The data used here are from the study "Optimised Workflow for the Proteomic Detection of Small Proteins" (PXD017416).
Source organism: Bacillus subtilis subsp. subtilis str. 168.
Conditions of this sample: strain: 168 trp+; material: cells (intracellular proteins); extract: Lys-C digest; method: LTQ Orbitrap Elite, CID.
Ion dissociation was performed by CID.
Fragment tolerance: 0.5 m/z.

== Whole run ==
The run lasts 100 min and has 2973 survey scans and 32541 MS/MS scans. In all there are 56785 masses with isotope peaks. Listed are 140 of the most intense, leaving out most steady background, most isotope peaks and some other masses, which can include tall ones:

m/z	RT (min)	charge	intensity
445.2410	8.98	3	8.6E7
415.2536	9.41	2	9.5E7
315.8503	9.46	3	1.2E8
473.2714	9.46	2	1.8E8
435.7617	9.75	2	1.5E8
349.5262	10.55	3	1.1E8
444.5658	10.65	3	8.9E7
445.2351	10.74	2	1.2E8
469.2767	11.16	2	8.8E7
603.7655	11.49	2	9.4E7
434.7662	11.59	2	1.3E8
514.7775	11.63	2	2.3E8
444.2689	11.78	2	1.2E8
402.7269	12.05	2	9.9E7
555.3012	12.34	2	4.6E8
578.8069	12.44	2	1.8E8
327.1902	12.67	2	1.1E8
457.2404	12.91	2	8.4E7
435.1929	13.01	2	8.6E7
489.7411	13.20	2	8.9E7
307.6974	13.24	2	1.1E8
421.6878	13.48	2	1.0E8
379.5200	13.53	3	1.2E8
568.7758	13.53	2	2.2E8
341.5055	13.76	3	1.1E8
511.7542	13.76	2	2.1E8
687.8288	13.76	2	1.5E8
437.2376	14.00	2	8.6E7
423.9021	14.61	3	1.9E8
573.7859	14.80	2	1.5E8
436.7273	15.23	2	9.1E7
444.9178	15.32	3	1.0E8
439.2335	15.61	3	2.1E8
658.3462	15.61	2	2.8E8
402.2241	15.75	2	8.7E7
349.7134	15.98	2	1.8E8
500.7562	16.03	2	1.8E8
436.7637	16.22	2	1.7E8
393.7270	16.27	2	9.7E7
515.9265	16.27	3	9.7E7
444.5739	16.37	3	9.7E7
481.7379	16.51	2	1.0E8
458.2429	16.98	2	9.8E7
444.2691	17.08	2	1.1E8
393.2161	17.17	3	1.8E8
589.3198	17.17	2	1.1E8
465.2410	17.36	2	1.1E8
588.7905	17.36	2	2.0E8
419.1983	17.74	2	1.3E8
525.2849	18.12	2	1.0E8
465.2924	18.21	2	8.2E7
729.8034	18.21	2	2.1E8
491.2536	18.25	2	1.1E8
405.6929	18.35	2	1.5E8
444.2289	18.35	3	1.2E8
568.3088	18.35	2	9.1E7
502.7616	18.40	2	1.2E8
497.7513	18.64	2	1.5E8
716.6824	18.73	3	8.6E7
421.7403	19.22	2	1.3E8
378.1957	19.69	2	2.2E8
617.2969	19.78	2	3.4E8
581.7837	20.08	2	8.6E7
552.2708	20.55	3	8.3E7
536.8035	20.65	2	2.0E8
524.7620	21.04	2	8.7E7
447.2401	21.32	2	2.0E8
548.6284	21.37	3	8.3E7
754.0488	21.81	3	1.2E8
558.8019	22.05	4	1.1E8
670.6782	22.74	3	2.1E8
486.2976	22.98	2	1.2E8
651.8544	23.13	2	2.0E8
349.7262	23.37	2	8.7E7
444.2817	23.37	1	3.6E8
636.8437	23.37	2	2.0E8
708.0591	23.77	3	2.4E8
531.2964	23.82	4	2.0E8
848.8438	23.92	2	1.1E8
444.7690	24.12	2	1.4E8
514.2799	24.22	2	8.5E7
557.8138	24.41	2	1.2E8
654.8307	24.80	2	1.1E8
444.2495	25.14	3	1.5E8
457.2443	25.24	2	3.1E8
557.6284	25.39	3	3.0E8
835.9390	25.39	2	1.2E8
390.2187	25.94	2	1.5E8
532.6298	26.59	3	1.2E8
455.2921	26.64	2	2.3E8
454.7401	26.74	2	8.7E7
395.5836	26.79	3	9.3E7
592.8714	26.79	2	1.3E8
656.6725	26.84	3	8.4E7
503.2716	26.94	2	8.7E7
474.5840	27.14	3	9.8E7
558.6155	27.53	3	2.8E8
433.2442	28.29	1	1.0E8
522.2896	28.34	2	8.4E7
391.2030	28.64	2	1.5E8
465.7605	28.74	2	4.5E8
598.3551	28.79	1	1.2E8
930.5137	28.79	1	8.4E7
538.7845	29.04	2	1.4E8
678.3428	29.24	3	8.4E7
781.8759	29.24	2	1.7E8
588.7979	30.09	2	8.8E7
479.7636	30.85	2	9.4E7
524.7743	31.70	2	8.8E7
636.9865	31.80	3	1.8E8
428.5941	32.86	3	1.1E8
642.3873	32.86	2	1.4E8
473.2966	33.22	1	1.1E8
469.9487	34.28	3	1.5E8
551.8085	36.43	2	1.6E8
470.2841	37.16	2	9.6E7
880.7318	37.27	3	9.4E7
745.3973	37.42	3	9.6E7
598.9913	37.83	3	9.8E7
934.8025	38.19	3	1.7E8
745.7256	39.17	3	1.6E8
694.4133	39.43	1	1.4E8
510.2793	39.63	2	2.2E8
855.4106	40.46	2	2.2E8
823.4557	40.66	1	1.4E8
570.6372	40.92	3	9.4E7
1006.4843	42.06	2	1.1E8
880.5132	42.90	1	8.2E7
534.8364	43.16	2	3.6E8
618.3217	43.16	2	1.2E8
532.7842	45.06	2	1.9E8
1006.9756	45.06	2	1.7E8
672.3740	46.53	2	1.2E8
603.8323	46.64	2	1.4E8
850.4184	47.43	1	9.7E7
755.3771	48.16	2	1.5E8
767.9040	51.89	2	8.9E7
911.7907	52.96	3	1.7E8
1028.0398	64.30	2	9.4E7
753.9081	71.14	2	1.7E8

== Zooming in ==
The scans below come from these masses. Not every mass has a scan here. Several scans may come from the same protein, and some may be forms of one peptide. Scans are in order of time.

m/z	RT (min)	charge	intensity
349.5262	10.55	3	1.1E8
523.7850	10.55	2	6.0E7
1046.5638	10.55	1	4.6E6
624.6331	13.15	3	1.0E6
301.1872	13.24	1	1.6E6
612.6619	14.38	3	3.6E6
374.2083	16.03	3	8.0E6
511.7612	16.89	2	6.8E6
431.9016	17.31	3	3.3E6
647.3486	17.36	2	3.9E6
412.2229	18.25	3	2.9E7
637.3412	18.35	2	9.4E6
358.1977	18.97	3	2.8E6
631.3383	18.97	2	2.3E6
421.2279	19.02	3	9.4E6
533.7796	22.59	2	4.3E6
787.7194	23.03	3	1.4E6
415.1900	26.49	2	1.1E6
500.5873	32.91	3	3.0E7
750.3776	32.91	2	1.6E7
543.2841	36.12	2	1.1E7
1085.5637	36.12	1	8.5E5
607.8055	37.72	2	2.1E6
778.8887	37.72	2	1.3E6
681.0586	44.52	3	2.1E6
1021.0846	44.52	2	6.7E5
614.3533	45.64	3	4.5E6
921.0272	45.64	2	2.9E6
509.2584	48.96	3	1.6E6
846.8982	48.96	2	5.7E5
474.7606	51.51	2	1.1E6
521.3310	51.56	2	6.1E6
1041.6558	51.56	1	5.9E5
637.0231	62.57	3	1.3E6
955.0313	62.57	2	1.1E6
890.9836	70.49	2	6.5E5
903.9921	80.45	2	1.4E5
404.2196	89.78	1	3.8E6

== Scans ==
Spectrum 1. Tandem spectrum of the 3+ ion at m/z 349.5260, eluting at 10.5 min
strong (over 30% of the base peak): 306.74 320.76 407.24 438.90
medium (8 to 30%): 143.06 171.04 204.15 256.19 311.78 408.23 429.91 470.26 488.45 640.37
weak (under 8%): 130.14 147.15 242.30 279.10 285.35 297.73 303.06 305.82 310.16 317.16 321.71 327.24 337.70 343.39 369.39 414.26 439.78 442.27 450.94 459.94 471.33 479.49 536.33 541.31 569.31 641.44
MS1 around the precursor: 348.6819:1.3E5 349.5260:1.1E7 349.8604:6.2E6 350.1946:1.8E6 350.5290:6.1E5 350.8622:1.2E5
Assignment: AVRSPEPYK
Conf.: very high, 99%
Protein: Large ribosomal subunit protein uL6 (rplF, P46898)
Fragment matches: 143.06 -> a2 | 171.04 -> b2 | 204.15 -> y3^2 | 256.19 -> b5^2 | 311.78 -> b6-H2O^2 | 317.16 -> y5^2 | 320.76 -> b6^2 | 407.24 -> y3 | 408.23 -> y3 iso1 | 414.26 -> b4 | 429.91 -> y7-H2O^2 | 438.90 -> y7^2 | 450.94 -> b8^2 | 488.45 -> y8^2 | 640.37 -> b6 | 641.44 -> b6 iso1

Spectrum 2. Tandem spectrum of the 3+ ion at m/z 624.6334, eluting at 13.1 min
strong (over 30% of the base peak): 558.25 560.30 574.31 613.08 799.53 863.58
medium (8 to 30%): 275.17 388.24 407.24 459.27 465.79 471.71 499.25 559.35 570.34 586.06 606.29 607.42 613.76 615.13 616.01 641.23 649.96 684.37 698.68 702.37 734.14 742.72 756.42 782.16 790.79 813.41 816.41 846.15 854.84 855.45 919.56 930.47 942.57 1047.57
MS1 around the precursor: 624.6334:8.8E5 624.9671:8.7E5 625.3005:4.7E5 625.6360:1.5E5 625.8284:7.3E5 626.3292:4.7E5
Assignment: RNEVANEENNQDALQK
Conf.: very high, 99%
Protein: Large ribosomal subunit protein bL17 (rplQ, P20277)
Fragment matches: 275.17 -> y2 | 388.24 -> y3 | 407.24 -> b7^2 | 459.27 -> y4 | 465.79 -> y8^2 | 471.71 -> b8^2 | 499.25 -> b4 | 570.34 -> b5 | 574.31 -> y5 | 586.06 -> b10^2 or y10-H2O^2 | 649.96 -> b11^2 | 684.37 -> b6 | 702.37 -> y6 | 742.72 -> b13^2 | 799.53 -> b14^2 | 813.41 -> b7 | 816.41 -> y7 | 863.58 -> b15^2 | 930.47 -> y8 | 942.57 -> b8

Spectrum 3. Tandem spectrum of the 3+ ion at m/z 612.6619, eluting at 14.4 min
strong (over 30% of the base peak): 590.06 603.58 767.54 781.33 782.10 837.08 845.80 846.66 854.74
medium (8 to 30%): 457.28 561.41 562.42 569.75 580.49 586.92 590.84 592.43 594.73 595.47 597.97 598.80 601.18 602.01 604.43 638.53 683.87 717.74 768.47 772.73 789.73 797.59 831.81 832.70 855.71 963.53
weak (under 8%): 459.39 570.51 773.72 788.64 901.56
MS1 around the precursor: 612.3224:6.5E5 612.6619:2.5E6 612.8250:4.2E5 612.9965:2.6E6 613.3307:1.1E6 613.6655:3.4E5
Assignment: EIARTGTTAFARGTQQK
Conf.: very high, 99%
Protein: Acetolactate synthase small subunit (ilvH, P37252)
Fragment matches: 459.39 -> y8-H2O^2 | 561.41 -> y5 | 638.53 -> b12^2 | 683.87 -> y13^2 | 781.33 -> b15^2 | 797.59 -> y15^2 | 845.80 -> b16^2 | 901.56 -> b9

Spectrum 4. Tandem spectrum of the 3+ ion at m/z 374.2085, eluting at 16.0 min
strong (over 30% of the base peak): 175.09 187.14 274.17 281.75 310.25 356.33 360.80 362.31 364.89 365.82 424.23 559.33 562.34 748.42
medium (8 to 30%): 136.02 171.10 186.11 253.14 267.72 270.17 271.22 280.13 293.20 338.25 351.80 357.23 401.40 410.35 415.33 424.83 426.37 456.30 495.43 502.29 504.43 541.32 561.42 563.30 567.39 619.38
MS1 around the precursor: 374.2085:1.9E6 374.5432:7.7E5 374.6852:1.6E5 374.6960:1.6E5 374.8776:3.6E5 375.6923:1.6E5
Assignment: IRYEGEVVR
Conf.: very high, 99%
Protein: Large ribosomal subunit protein uL6 (rplF, P46898)
Fragment matches: 136.02 -> Imm-Y | 175.09 -> y1 | 187.14 -> y3^2 | 253.14 -> b2-NH3 | 270.17 -> b2 | 271.22 -> y5-H2O^2 | 274.17 -> y2 | 280.13 -> y5^2 | 281.75 -> b4^2 | 310.25 -> b5^2 | 415.33 -> b7-H2O^2 or b3-H2O | 424.23 -> b7^2 | 426.37 -> y7^2 | 495.43 -> y8-H2O^2 | 502.29 -> y4 | 504.43 -> y8^2 | 541.32 -> y5-H2O | 559.33 -> y5 | 562.34 -> b4 | 563.30 -> b4 iso1 | 619.38 -> b5 | 748.42 -> b6

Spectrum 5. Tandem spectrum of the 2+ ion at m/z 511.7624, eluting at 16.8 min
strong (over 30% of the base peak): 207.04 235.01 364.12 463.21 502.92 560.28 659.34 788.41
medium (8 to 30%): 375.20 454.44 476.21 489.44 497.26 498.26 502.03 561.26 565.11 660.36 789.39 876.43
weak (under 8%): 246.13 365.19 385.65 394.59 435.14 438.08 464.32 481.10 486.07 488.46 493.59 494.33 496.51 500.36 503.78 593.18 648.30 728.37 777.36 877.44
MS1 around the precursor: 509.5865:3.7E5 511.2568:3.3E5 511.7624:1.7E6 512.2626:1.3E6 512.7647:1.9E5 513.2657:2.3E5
Assignment: none found

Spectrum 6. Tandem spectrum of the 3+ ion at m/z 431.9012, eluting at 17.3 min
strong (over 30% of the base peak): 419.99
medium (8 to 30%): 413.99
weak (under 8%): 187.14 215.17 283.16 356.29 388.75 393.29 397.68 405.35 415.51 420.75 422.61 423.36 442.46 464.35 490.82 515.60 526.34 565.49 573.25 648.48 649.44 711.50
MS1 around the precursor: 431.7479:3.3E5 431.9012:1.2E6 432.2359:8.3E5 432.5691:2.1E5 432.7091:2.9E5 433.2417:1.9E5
Assignment: EIARTGTTAFAR
Conf.: high, 90%
Protein: Acetolactate synthase small subunit (ilvH, P37252)
Fragment matches: 393.29 -> y3 | 464.35 -> y4 | 526.34 -> y10^2 | 565.49 -> y5 | 648.48 -> y6-H2O | 649.44 -> y6-H2O iso1

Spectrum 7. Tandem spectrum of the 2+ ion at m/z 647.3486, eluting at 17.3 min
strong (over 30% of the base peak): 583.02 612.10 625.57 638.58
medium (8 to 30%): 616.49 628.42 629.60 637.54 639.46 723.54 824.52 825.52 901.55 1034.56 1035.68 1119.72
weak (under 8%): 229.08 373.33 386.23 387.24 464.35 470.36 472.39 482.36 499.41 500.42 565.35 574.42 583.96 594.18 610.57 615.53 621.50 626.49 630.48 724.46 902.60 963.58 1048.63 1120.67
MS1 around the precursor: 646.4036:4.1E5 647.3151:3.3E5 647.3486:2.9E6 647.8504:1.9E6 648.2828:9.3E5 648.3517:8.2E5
Assignment: EIARTGTTAFAR
Conf.: very high, 99%
Protein: Acetolactate synthase small subunit (ilvH, P37252)
Fragment matches: 464.35 -> y4 | 470.36 -> b4 | 565.35 -> y5 | 583.02 -> y11^2 | 628.42 -> b6 | 638.58 -> p-H2O^2 | 723.54 -> y7 | 724.46 -> y7 iso1 | 824.52 -> y8 | 825.52 -> y8 iso1 | 901.55 -> b9 | 902.60 -> b9 iso1 | 963.58 -> y9-NH3 | 1034.56 -> y10-NH3 | 1048.63 -> b10 | 1119.72 -> b11 | 1120.67 -> b11 iso1

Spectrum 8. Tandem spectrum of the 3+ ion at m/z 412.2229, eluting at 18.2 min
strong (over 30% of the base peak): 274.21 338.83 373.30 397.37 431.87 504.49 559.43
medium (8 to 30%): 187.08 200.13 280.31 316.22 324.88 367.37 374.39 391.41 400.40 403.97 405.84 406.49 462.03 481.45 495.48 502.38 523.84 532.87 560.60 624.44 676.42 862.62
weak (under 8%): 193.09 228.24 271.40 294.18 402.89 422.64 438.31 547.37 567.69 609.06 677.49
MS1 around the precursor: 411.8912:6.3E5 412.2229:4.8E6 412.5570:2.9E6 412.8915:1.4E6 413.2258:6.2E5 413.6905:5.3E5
Against scan 4, this peptide measures about 114.04 Da heavier. The peaks in common include that scan's y2, y4, y5, y5^2 and y8^2. Shifted by that mass, divided by the ion's charge: that scan's b4 to 676.42 (b5 here), b4^2 to 338.83 (b5^2 here), b6 to 862.62 (b7 here), b7^2 to 481.45 (b8^2 here).
Assignment: (+57.02)-GIRYEGEVVR
Conf.: moderate, 65%
Next best: something else [very low, 35%]
Protein: Large ribosomal subunit protein uL6 (rplF, P46898), if the peptide is right
Fragment matches: 200.13 -> a2 | 228.24 -> b2 | 271.40 -> y5-H2O^2 | 274.21 -> y2 | 280.31 -> y5^2 | 338.83 -> b5^2 | 367.37 -> b6^2 or b3-NH3 | 373.30 -> y3 | 374.39 -> y3 iso1 | 406.49 -> p-H2O^3 | 431.87 -> b7^2 | 481.45 -> b8^2 | 495.48 -> y8-H2O^2 | 502.38 -> y4 | 504.49 -> y8^2 | 547.37 -> b4 | 559.43 -> y5 | 560.60 -> y5 iso1 | 676.42 -> b5 | 677.49 -> b5 iso1 | 862.62 -> b7

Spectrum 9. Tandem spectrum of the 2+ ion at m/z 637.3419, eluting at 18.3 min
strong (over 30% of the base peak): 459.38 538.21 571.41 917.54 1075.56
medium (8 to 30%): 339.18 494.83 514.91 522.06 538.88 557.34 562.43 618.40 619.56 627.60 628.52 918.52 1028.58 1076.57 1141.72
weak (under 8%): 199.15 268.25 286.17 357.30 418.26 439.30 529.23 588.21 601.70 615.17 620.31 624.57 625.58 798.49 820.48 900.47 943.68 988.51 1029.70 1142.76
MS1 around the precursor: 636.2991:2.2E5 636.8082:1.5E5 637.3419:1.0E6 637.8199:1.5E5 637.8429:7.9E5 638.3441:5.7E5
Assignment: VVSAPSTRTEIN
Conf.: very high, 99%
Protein: Acetolactate synthase small subunit (ilvH, P37252)
Fragment matches: 199.15 -> b2 | 268.25 -> b3-H2O | 286.17 -> b3 | 339.18 -> b4-H2O | 357.30 -> b4 | 459.38 -> y8^2 | 494.83 -> y9^2 | 514.91 -> b10^2 | 538.21 -> y10^2 | 562.43 -> b11-H2O^2 | 571.41 -> b11^2 | 628.52 -> p-H2O^2 | 798.49 -> b8 | 820.48 -> y7 | 900.47 -> y8-NH3 | 917.54 -> y8 | 918.52 -> y8 iso1 | 988.51 -> y9 | 1028.58 -> b10 | 1029.70 -> b10 iso1 | 1075.56 -> y10 | 1076.57 -> y10 iso1 | 1141.72 -> b11 | 1142.76 -> b11 iso1

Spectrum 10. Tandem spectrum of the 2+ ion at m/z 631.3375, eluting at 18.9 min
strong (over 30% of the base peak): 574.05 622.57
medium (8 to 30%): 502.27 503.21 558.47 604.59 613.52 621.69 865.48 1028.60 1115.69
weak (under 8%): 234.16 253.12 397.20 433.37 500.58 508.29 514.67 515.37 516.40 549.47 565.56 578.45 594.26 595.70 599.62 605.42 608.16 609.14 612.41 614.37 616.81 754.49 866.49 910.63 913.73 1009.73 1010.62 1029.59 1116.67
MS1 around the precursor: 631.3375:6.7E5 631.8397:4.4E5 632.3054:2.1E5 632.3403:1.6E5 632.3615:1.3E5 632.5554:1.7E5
Assignment: DHVRPFLYSK
Conf.: very high, 99%
Protein: Post-transcriptional regulator ComN (comN, O32049)
Fragment matches: 234.16 -> y2 | 253.12 -> b2 | 397.20 -> y3 | 508.29 -> b4 | 558.47 -> b9^2 | 574.05 -> y9^2 | 622.57 -> p-H2O^2 | 754.49 -> y6 | 865.48 -> b7 | 866.49 -> b7 iso1 | 910.63 -> y7 | 1009.73 -> y8 | 1010.62 -> b8-H2O | 1028.60 -> b8 | 1029.59 -> b8 iso1 | 1115.69 -> b9 | 1116.67 -> b9 iso1

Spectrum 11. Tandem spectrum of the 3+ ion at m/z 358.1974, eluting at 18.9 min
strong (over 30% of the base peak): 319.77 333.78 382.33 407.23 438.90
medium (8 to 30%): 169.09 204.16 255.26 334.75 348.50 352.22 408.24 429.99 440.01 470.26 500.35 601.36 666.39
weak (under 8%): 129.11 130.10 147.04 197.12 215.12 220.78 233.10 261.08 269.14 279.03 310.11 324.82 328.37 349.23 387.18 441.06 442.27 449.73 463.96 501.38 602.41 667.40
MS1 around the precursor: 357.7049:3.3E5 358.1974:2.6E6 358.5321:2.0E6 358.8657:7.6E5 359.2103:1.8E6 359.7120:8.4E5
Compared with scan 1, the neutral mass is about 26.01 Da heavier. The peaks in common include scan 1's y3, y3^2 and y7^2. Shifted by that mass, divided by the ion's charge: scan 1's b2 to 197.12, b6 to 666.39, b6^2 to 333.78, b8^2 to 463.96.
Assignment: (+26.02)-AVRSPEPYK
Conf.: moderate, 75%
Next best: something else [very low, 25%]
Protein: Large ribosomal subunit protein uL6 (rplF, P46898), if the peptide is right
Fragment matches: 129.11 -> y1-H2O | 147.04 -> y1 | 169.09 -> a2 | 197.12 -> b2 | 204.16 -> y3^2 | 220.78 -> b4^2 | 310.11 -> y2 | 333.78 -> b6^2 | 382.33 -> b7^2 | 407.23 -> y3 | 408.24 -> y3 iso1 | 438.90 -> y7^2 | 463.96 -> b8^2 | 666.39 -> b6 | 667.40 -> b6 iso1

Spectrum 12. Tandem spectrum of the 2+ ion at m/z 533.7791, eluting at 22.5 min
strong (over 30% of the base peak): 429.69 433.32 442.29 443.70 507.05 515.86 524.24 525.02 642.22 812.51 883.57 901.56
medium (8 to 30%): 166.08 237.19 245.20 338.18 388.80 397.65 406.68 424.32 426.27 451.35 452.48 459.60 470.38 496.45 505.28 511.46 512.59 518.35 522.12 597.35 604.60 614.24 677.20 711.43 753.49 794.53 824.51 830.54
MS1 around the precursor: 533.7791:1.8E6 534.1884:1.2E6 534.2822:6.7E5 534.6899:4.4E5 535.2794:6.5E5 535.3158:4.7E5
Compared with scan 6, this peptide measures about 227.14 Da lighter. Shifted by that mass: that scan's y3 to 166.08 (y1 here), y4 to 237.19 (y2 here), y5 to 338.18 (y3 here).
Assignment: EIARTGTTAF
Conf.: very high, 99%
Protein: Acetolactate synthase small subunit (ilvH, P37252)
Fragment matches: 166.08 -> y1 | 237.19 -> y2 | 338.18 -> y3 | 451.35 -> b9^2 | 470.38 -> b4 | 496.45 -> y5 | 525.02 -> p-H2O^2 | 597.35 -> y6 | 711.43 -> b7-H2O | 753.49 -> y7 | 812.51 -> b8-H2O | 824.51 -> y8 | 830.54 -> b8 | 883.57 -> b9-H2O | 901.56 -> b9

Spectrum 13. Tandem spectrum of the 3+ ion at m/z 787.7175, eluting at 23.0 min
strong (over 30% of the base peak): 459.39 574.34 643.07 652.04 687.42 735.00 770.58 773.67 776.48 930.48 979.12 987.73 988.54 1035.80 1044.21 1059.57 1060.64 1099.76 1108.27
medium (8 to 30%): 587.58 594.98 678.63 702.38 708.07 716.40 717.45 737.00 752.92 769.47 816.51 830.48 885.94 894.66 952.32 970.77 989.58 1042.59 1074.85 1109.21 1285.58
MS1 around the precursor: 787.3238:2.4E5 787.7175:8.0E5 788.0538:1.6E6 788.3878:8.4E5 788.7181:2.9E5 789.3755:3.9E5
Compared with scan 2, this peptide measures about 489.25 Da heavier. Shared peaks include scan 2's y4, y5, y6, y7 and y8. Shifted by that mass, divided by the ion's charge: that scan's b4 to 988.54 (b9 here), b8^2 to 716.40 (b13^2 here), b11^2 to 894.66 (b16^2 here), b13^2 to 987.73 (b18^2 here), b14^2 to 1044.21 (b19^2 here).
Assignment: AAAYIRNEVANEENNQDALQK
Conf.: very high, 99%
Protein: Large ribosomal subunit protein bL17 (rplQ, P20277)
Fragment matches: 459.39 -> y4 | 574.34 -> y5 | 587.58 -> b11^2 | 594.98 -> y10^2 | 652.04 -> b12^2 or y11^2 | 687.42 -> y12^2 | 702.38 -> y6 | 716.40 -> b13^2 | 737.00 -> y13^2 | 773.67 -> b14^2 | 816.51 -> y7 | 830.48 -> b15^2 | 894.66 -> b16^2 | 930.48 -> y8 | 952.32 -> b17^2 | 987.73 -> b18^2 | 988.54 -> b9 | 989.58 -> b9 iso1 | 1042.59 -> b10-NH3 or y9-NH3 | 1044.21 -> b19^2 | 1059.57 -> y9 | 1060.64 -> y9 iso1 | 1074.85 -> y18^2 | 1108.27 -> b20^2

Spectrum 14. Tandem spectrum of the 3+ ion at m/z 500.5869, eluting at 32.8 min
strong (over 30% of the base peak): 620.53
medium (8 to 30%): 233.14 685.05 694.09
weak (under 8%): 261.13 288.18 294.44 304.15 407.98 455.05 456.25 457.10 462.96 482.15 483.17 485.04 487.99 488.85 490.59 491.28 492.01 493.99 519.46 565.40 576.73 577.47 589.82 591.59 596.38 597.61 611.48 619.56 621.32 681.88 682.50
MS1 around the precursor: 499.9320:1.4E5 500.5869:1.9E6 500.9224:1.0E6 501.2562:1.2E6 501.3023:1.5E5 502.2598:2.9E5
Assignment: LFSDIATRYEER
Conf.: very high, 99%
Protein: Large ribosomal subunit protein bL17 (rplQ, P20277)
Fragment matches: 233.14 -> a2 | 261.13 -> b2 | 519.46 -> y8^2 | 576.73 -> y9^2 | 611.48 -> y10-H2O^2 | 620.53 -> y10^2 | 685.05 -> y11-H2O^2 | 694.09 -> y11^2

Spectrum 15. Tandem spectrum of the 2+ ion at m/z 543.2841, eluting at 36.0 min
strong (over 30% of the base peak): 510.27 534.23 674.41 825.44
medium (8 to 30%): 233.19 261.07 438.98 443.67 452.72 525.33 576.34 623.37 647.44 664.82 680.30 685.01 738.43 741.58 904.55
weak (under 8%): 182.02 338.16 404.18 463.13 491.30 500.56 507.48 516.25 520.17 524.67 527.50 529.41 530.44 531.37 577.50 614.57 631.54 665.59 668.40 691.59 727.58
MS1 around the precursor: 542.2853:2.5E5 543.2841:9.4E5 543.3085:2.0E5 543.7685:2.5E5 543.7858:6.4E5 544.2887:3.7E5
Assignment: LFSDIATRY
Conf.: very high, 99%
Protein: Large ribosomal subunit protein bL17 (rplQ, P20277)
Fragment matches: 182.02 -> y1 | 233.19 -> a2 | 261.07 -> b2 | 338.16 -> y2 | 404.18 -> y7-H2O^2 | 452.72 -> b8^2 | 463.13 -> b4 | 510.27 -> y4 | 534.23 -> p-H2O^2 | 576.34 -> b5 | 577.50 -> b5 iso1 | 623.37 -> y5 | 647.44 -> b6 | 738.43 -> y6 | 825.44 -> y7 | 904.55 -> b8

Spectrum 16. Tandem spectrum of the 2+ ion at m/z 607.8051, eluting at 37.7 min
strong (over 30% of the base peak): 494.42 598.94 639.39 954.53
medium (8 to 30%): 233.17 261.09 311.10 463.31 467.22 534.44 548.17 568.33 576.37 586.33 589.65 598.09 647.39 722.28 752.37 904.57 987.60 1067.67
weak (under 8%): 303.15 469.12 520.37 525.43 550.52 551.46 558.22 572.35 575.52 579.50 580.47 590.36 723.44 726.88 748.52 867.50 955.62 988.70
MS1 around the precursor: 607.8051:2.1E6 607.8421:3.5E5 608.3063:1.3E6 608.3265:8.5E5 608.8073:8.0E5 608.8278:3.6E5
Compared with scan 15, the neutral mass is about 129.04 Da heavier. The peaks in common include scan 15's b2, b4, b5, b6 and b8. Shifted by that mass: scan 15's y1 to 311.10 (y2 here), y2 to 467.22 (y3 here), y4 to 639.39 (y5 here), y5 to 752.37 (y6 here), y6 to 867.50 (y7 here).
Assignment: LFSDIATRYE
Conf.: very high, 99%
Protein: Large ribosomal subunit protein bL17 (rplQ, P20277)
Fragment matches: 233.17 -> a2 | 261.09 -> b2 | 311.10 -> y2 | 463.31 -> b4 | 467.22 -> y3 | 534.44 -> b9^2 | 558.22 -> b5-H2O | 568.33 -> y4 | 576.37 -> b5 | 598.94 -> p-H2O^2 | 639.39 -> y5 | 647.39 -> b6 | 748.52 -> b7 | 752.37 -> y6 | 867.50 -> y7 | 904.57 -> b8 | 954.53 -> y8 | 955.62 -> y8 iso1 | 1067.67 -> b9

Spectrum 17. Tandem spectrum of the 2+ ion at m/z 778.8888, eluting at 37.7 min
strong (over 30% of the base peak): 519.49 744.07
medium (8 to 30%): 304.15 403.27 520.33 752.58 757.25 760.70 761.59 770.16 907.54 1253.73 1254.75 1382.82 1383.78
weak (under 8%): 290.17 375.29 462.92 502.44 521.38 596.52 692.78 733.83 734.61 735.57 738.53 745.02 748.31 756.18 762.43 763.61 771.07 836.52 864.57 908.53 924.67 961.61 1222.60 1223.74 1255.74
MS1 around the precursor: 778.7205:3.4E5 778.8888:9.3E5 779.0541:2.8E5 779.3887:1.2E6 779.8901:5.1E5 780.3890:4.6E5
Assignment: (+57.02)-LFSDIATRYEER
Conf.: moderate, 70%
Next best: something else [very low, 30%]
Protein: Large ribosomal subunit protein bL17 (rplQ, P20277), if the peptide is right
Fragment matches: 290.17 -> a2 | 304.15 -> y2 | 462.92 -> y7^2 | 502.44 -> b4-H2O | 519.49 -> y8^2 | 596.52 -> y4 | 734.61 -> y5-H2O | 752.58 -> y5 | 770.16 -> p-H2O^2 | 836.52 -> y6-NH3 | 907.54 -> y7-NH3 | 908.53 -> y7-NH3 iso1 | 924.67 -> y7 | 961.61 -> b8 | 1222.60 -> y10-NH3 | 1223.74 -> y10-NH3 iso1 | 1253.73 -> b10 | 1254.75 -> b10 iso1 | 1382.82 -> b11 | 1383.78 -> b11 iso1

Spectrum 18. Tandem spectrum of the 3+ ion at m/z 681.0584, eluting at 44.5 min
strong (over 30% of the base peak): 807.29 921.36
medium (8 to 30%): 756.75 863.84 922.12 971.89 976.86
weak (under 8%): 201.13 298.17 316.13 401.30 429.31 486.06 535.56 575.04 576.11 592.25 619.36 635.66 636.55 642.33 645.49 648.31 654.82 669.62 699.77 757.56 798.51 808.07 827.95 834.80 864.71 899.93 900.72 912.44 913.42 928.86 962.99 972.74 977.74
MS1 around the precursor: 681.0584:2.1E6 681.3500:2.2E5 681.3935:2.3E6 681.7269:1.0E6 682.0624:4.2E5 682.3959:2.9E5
Assignment: VTDITNQSIVQRELALIK
Conf.: very high, 99%
Protein: Acetolactate synthase small subunit (ilvH, P37252)
Fragment matches: 298.17 -> b3-H2O | 316.13 -> b3 | 401.30 -> a4 | 535.56 -> y9^2 | 635.66 -> y11^2 | 648.31 -> y17^3 | 699.77 -> y12^2 | 756.75 -> y13^2 | 807.29 -> y14^2 | 863.84 -> y15^2 | 921.36 -> y16^2 | 971.89 -> y17^2

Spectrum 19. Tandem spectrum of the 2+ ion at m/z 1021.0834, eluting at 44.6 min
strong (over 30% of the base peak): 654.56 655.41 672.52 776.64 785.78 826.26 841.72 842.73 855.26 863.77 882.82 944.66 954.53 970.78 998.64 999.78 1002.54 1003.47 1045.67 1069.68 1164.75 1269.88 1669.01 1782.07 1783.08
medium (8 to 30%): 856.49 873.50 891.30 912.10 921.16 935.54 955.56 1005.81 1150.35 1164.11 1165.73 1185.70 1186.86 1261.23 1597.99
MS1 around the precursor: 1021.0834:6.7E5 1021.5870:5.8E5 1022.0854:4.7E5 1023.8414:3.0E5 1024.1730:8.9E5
Assignment: VTDITNQSIVQRELALIK
Conf.: very high, 99%
Protein: Acetolactate synthase small subunit (ilvH, P37252)
Fragment matches: 842.73 -> y7 | 863.77 -> y15^2 | 912.10 -> y16-H2O^2 | 921.16 -> y16^2 | 954.53 -> b9-H2O | 970.78 -> y8 | 1069.68 -> y9 | 1269.88 -> y11 | 1597.99 -> b14 | 1669.01 -> b15 | 1782.07 -> b16 | 1783.08 -> b16 iso1

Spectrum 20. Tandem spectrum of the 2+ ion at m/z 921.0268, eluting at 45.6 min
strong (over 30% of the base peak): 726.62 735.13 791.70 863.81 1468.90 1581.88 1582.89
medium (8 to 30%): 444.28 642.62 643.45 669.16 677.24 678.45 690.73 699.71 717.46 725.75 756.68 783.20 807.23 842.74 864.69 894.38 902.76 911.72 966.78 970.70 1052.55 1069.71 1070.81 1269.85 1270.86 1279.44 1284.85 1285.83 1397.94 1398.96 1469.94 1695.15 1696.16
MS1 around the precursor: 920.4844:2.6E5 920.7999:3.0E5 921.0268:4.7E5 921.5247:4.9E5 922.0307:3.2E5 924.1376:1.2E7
Compared with scan 19, the neutral mass is about 200.11 Da lighter. The peaks in common include that scan's y7, y8, y9, y11 and y15^2. Shifted by that mass: that scan's b15 to 1468.90 (b13 here), b16 to 1581.88 (b14 here).
Assignment: DITNQSIVQRELALIK
Conf.: very high, 99%
Protein: Acetolactate synthase small subunit (ilvH, P37252)
Fragment matches: 444.28 -> b4 | 699.71 -> y12^2 or b12^2 | 735.13 -> b13^2 | 756.68 -> y13^2 | 791.70 -> b14^2 | 807.23 -> y14^2 | 842.74 -> y7 | 863.81 -> y15^2 | 970.70 -> y8 | 1069.71 -> y9 | 1070.81 -> y9 iso1 | 1269.85 -> y11 | 1284.85 -> b11 | 1285.83 -> b11 iso1 | 1397.94 -> y12 | 1398.96 -> y12 iso1 | 1468.90 -> b13 | 1469.94 -> b13 iso1 | 1581.88 -> b14 | 1582.89 -> b14 iso1 | 1695.15 -> b15 | 1696.16 -> b15 iso1

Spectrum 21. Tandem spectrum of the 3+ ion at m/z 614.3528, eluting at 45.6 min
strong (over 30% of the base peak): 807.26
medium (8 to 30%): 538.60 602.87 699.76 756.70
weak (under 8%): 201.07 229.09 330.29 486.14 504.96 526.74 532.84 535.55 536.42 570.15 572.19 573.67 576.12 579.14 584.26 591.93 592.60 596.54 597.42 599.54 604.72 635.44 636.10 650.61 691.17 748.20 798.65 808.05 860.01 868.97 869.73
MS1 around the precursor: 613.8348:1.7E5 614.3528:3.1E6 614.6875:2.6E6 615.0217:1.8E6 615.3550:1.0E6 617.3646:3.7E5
Against scan 18, the neutral mass is about 200.12 Da lighter. The peaks in common include scan 18's y9^2, y11^2, y13^2 and y14^2.
Assignment: DITNQSIVQRELALIK
Conf.: high, 90%
Protein: Acetolactate synthase small subunit (ilvH, P37252)
Fragment matches: 201.07 -> a2 | 229.09 -> b2 | 486.14 -> y8^2 | 535.55 -> y9^2 | 538.60 -> y14^3 | 591.93 -> y10^2 | 635.44 -> y11^2 | 699.76 -> y12^2 or b12^2 | 756.70 -> y13^2 | 807.26 -> y14^2

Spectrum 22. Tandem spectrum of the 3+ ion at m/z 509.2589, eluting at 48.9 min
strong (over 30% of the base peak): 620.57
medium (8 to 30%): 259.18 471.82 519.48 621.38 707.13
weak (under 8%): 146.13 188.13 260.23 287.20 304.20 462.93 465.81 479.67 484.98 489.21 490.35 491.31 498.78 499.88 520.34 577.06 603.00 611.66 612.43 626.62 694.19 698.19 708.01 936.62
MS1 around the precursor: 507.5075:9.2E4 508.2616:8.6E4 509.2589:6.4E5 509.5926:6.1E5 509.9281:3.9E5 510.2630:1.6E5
Compared with scan 14, this peptide measures about 26.02 Da heavier. The peaks in common include scan 14's y8^2, y9^2 and y10^2.
Assignment: (+26.02)-LFSDIATRYEER
Conf.: moderate, 75%
Next best: something else [very low, 25%]
Protein: Large ribosomal subunit protein bL17 (rplQ, P20277), if the peptide is right
Fragment matches: 259.18 -> a2 | 304.20 -> y2 | 465.81 -> b8^2 | 489.21 -> b4 | 519.48 -> y8^2 | 577.06 -> y9^2 | 603.00 -> b10-H2O^2 | 620.57 -> y10^2

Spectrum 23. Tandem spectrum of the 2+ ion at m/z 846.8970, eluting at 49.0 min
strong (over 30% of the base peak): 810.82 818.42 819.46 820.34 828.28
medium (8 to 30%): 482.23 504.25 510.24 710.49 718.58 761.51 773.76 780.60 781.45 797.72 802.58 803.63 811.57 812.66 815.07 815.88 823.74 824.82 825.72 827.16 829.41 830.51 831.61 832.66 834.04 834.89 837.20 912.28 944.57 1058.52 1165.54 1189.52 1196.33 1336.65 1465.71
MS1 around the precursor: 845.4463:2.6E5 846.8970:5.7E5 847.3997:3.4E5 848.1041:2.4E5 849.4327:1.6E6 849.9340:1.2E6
Assignment: (+57.02)-IGEFMNYATVESFK
Conf.: moderate, 70%
Next best: IGE(+57.02)FMNYATVESFK [very low, 15%]; something else [very low, 15%]
Protein: Post-transcriptional regulator ComN (comN, O32049)
Fragment matches for the first candidate: 504.25 -> b4 | 510.24 -> y4 | 710.49 -> y6 | 781.45 -> y7 | 912.28 -> b7 | 944.57 -> y8 | 1058.52 -> y9 | 1165.54 -> b10-H2O | 1189.52 -> y10 | 1336.65 -> y11 | 1465.71 -> y12

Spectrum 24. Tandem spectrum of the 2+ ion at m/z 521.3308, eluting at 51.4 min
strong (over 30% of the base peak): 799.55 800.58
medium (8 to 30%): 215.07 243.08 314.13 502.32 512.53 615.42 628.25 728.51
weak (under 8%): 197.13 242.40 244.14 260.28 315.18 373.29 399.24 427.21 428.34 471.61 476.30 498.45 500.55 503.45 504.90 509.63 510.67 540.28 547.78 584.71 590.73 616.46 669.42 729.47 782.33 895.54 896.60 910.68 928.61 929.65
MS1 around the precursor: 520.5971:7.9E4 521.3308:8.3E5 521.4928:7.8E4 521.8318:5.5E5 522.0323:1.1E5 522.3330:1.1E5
Assignment: IEALIELLK
Conf.: very high, 99%
Protein: Acetolactate synthase small subunit (ilvH, P37252)
Fragment matches: 215.07 -> a2 | 243.08 -> b2 | 314.13 -> b3 | 373.29 -> y3 | 399.24 -> a4 | 427.21 -> b4 | 428.34 -> b4 iso1 | 502.32 -> y4 | 512.53 -> p-H2O^2 | 540.28 -> b5 | 615.42 -> y5 | 616.46 -> y5 iso1 | 728.51 -> y6 | 729.47 -> y6 iso1 | 782.33 -> b7 | 799.55 -> y7 | 800.58 -> y7 iso1 | 895.54 -> b8 | 896.60 -> b8 iso1 | 928.61 -> y8 | 929.65 -> y8 iso1

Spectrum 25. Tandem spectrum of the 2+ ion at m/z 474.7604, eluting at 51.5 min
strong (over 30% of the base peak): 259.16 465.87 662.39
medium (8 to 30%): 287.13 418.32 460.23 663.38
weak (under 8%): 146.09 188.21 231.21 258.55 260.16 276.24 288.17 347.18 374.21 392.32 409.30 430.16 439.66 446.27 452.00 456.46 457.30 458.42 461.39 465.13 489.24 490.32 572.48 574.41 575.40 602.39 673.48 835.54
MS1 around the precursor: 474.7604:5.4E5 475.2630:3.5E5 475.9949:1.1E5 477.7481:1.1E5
Assignment: unidentified

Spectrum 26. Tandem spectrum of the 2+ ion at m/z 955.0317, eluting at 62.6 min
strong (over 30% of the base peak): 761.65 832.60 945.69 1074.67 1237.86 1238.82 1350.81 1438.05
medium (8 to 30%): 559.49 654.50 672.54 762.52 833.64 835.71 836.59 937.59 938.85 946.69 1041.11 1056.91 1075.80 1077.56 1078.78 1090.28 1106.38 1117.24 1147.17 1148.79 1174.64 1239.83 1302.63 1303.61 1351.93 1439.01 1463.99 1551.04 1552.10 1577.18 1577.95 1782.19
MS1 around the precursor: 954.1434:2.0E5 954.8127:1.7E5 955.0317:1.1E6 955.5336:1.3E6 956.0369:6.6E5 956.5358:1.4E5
Assignment: KTELSIYELASDILSVK
Conf.: very high, 99%
Protein: Post-transcriptional regulator ComN (comN, O32049)
Fragment matches: 559.49 -> b5 or y5 | 654.50 -> b6-H2O | 672.54 -> b6 | 761.65 -> y7 | 762.52 -> y7 iso1 | 832.60 -> y8 | 833.64 -> y8 iso1 | 835.71 -> b7 | 945.69 -> y9 | 946.69 -> y9 iso1 | 1074.67 -> y10 | 1075.80 -> y10 iso1 | 1148.79 -> b10 | 1237.86 -> y11 | 1238.82 -> y11 iso1 | 1350.81 -> y12 or b12 | 1438.05 -> y13 | 1439.01 -> y13 iso1 | 1463.99 -> b13 | 1551.04 -> y14

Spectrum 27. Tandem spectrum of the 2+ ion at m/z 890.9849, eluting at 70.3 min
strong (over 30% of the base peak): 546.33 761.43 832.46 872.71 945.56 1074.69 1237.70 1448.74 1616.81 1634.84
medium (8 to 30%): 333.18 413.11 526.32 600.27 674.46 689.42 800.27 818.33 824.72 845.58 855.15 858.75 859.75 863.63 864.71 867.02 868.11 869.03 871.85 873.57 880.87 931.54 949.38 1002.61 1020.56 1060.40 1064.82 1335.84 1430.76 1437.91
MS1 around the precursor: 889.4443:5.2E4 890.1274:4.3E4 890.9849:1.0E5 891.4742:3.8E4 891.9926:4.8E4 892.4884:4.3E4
Relative to scan 26, this peptide measures about 128.09 Da lighter. Shared peaks include that scan's y7, y8, y9, y10, y11 and y13. Shifted by that mass: that scan's b10 to 1020.56 (b9 here).
Assignment: TELSIYELASDILSVK
Conf.: very high, 99%
Protein: Post-transcriptional regulator ComN (comN, O32049)
Fragment matches: 333.18 -> y3 | 413.11 -> b4-H2O | 526.32 -> b5-H2O | 674.46 -> y6 | 689.42 -> b6-H2O | 761.43 -> y7 | 818.33 -> b7-H2O | 832.46 -> y8 | 931.54 -> b8-H2O | 945.56 -> y9 | 949.38 -> b8 | 1020.56 -> b9 | 1074.69 -> y10 | 1237.70 -> y11 | 1430.76 -> b13-H2O | 1437.91 -> y13 | 1448.74 -> b13 | 1616.81 -> b15-H2O | 1634.84 -> b15

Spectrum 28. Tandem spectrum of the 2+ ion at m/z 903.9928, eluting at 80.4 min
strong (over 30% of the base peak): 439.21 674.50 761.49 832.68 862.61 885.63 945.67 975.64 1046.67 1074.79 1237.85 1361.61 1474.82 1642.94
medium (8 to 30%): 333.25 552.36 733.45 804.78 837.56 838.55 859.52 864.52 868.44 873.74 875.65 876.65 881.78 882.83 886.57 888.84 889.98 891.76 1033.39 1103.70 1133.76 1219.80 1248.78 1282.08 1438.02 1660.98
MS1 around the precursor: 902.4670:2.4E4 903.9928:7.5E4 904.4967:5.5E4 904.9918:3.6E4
Compared with scan 27, the neutral mass is about 26.02 Da heavier. Recurring here: that scan's y3, y6, y7, y8, y9, y10, y11 and y13. Shifted by that mass: that scan's b8 to 975.64, b9 to 1046.67, b13 to 1474.82, b15 to 1660.98.
Assignment: (+26.02)-TELSIYELASDILSVK
Conf.: high, 90%
Protein: Post-transcriptional regulator ComN (comN, O32049)
Fragment matches: 333.25 -> y3 | 439.21 -> b4-H2O | 552.36 -> b5-H2O | 674.50 -> y6 | 733.45 -> b6 | 761.49 -> y7 | 832.68 -> y8 | 862.61 -> b7 | 945.67 -> y9 | 975.64 -> b8 | 1046.67 -> b9 | 1074.79 -> y10 | 1133.76 -> b10 | 1219.80 -> y11-H2O | 1237.85 -> y11 | 1248.78 -> b11 | 1361.61 -> b12 | 1438.02 -> y13 | 1474.82 -> b13 | 1642.94 -> b15-H2O | 1660.98 -> b15

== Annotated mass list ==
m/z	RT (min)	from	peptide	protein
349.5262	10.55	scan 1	AVRSPEPYK	rplF
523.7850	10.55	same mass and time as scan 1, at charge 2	AVRSPEPYK	rplF
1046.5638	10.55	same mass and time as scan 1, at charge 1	AVRSPEPYK	rplF
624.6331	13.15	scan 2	RNEVANEENNQDALQK	rplQ
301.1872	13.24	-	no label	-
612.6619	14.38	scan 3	EIARTGTTAFARGTQQK	ilvH
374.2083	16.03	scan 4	IRYEGEVVR	rplF
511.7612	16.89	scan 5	no label	-
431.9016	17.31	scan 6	EIARTGTTAFAR	ilvH
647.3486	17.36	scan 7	EIARTGTTAFAR	ilvH
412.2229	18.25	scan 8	(+57.02)-GIRYEGEVVR (uncertain)	rplF, if the peptide is right
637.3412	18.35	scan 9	VVSAPSTRTEIN	ilvH
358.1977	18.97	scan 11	(+26.02)-AVRSPEPYK (uncertain)	rplF, if the peptide is right
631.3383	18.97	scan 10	DHVRPFLYSK	comN
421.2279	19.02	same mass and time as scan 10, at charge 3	DHVRPFLYSK	comN
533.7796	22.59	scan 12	EIARTGTTAF	ilvH
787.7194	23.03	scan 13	AAAYIRNEVANEENNQDALQK	rplQ
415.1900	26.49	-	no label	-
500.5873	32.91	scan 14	LFSDIATRYEER	rplQ
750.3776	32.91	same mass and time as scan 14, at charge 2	LFSDIATRYEER	rplQ
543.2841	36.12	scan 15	LFSDIATRY	rplQ
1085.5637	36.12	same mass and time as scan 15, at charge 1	LFSDIATRY	rplQ
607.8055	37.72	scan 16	LFSDIATRYE	rplQ
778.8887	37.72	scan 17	(+57.02)-LFSDIATRYEER (uncertain)	rplQ, if the peptide is right
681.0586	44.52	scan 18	VTDITNQSIVQRELALIK	ilvH
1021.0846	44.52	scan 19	VTDITNQSIVQRELALIK	ilvH
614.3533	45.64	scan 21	DITNQSIVQRELALIK	ilvH
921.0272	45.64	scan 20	DITNQSIVQRELALIK	ilvH
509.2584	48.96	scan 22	(+26.02)-LFSDIATRYEER (uncertain)	rplQ, if the peptide is right
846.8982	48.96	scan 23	(+57.02)-IGEFMNYATVESFK (site uncertain)	comN
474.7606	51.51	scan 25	no label	-
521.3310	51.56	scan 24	IEALIELLK	ilvH
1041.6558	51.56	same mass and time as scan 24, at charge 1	IEALIELLK	ilvH
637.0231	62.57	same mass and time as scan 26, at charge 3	KTELSIYELASDILSVK	comN
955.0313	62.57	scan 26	KTELSIYELASDILSVK	comN
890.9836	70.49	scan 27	TELSIYELASDILSVK	comN
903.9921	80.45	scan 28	(+26.02)-TELSIYELASDILSVK	comN
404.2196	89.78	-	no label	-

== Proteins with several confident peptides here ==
- Scans 1 and 4: 2 peptides of Large ribosomal subunit protein uL6 (rplF, P46898). These scans cover residues 151-159 and 163-171 of its 179 residues. Scans 8 and 11 may belong here too.
- Scans 2, 13, 14, 15 and 16: 5 peptides of Large ribosomal subunit protein bL17 (rplQ, P20277). These scans cover residues 62-94 of its 120 residues. Scans 17 and 22 may belong here too.
- Scans 3, 6, 7, 9, 12, 18, 19, 20, 21 and 24: 7 peptides of Acetolactate synthase small subunit (ilvH, P37252). These scans cover residues 74-103, 132-140 and 146-162 of its 172 residues.
- Scans 10, 23, 26, 27 and 28: 4 peptides of Post-transcriptional regulator ComN (comN, O32049). These scans cover residues 11-20 and 49-79 of its 98 residues.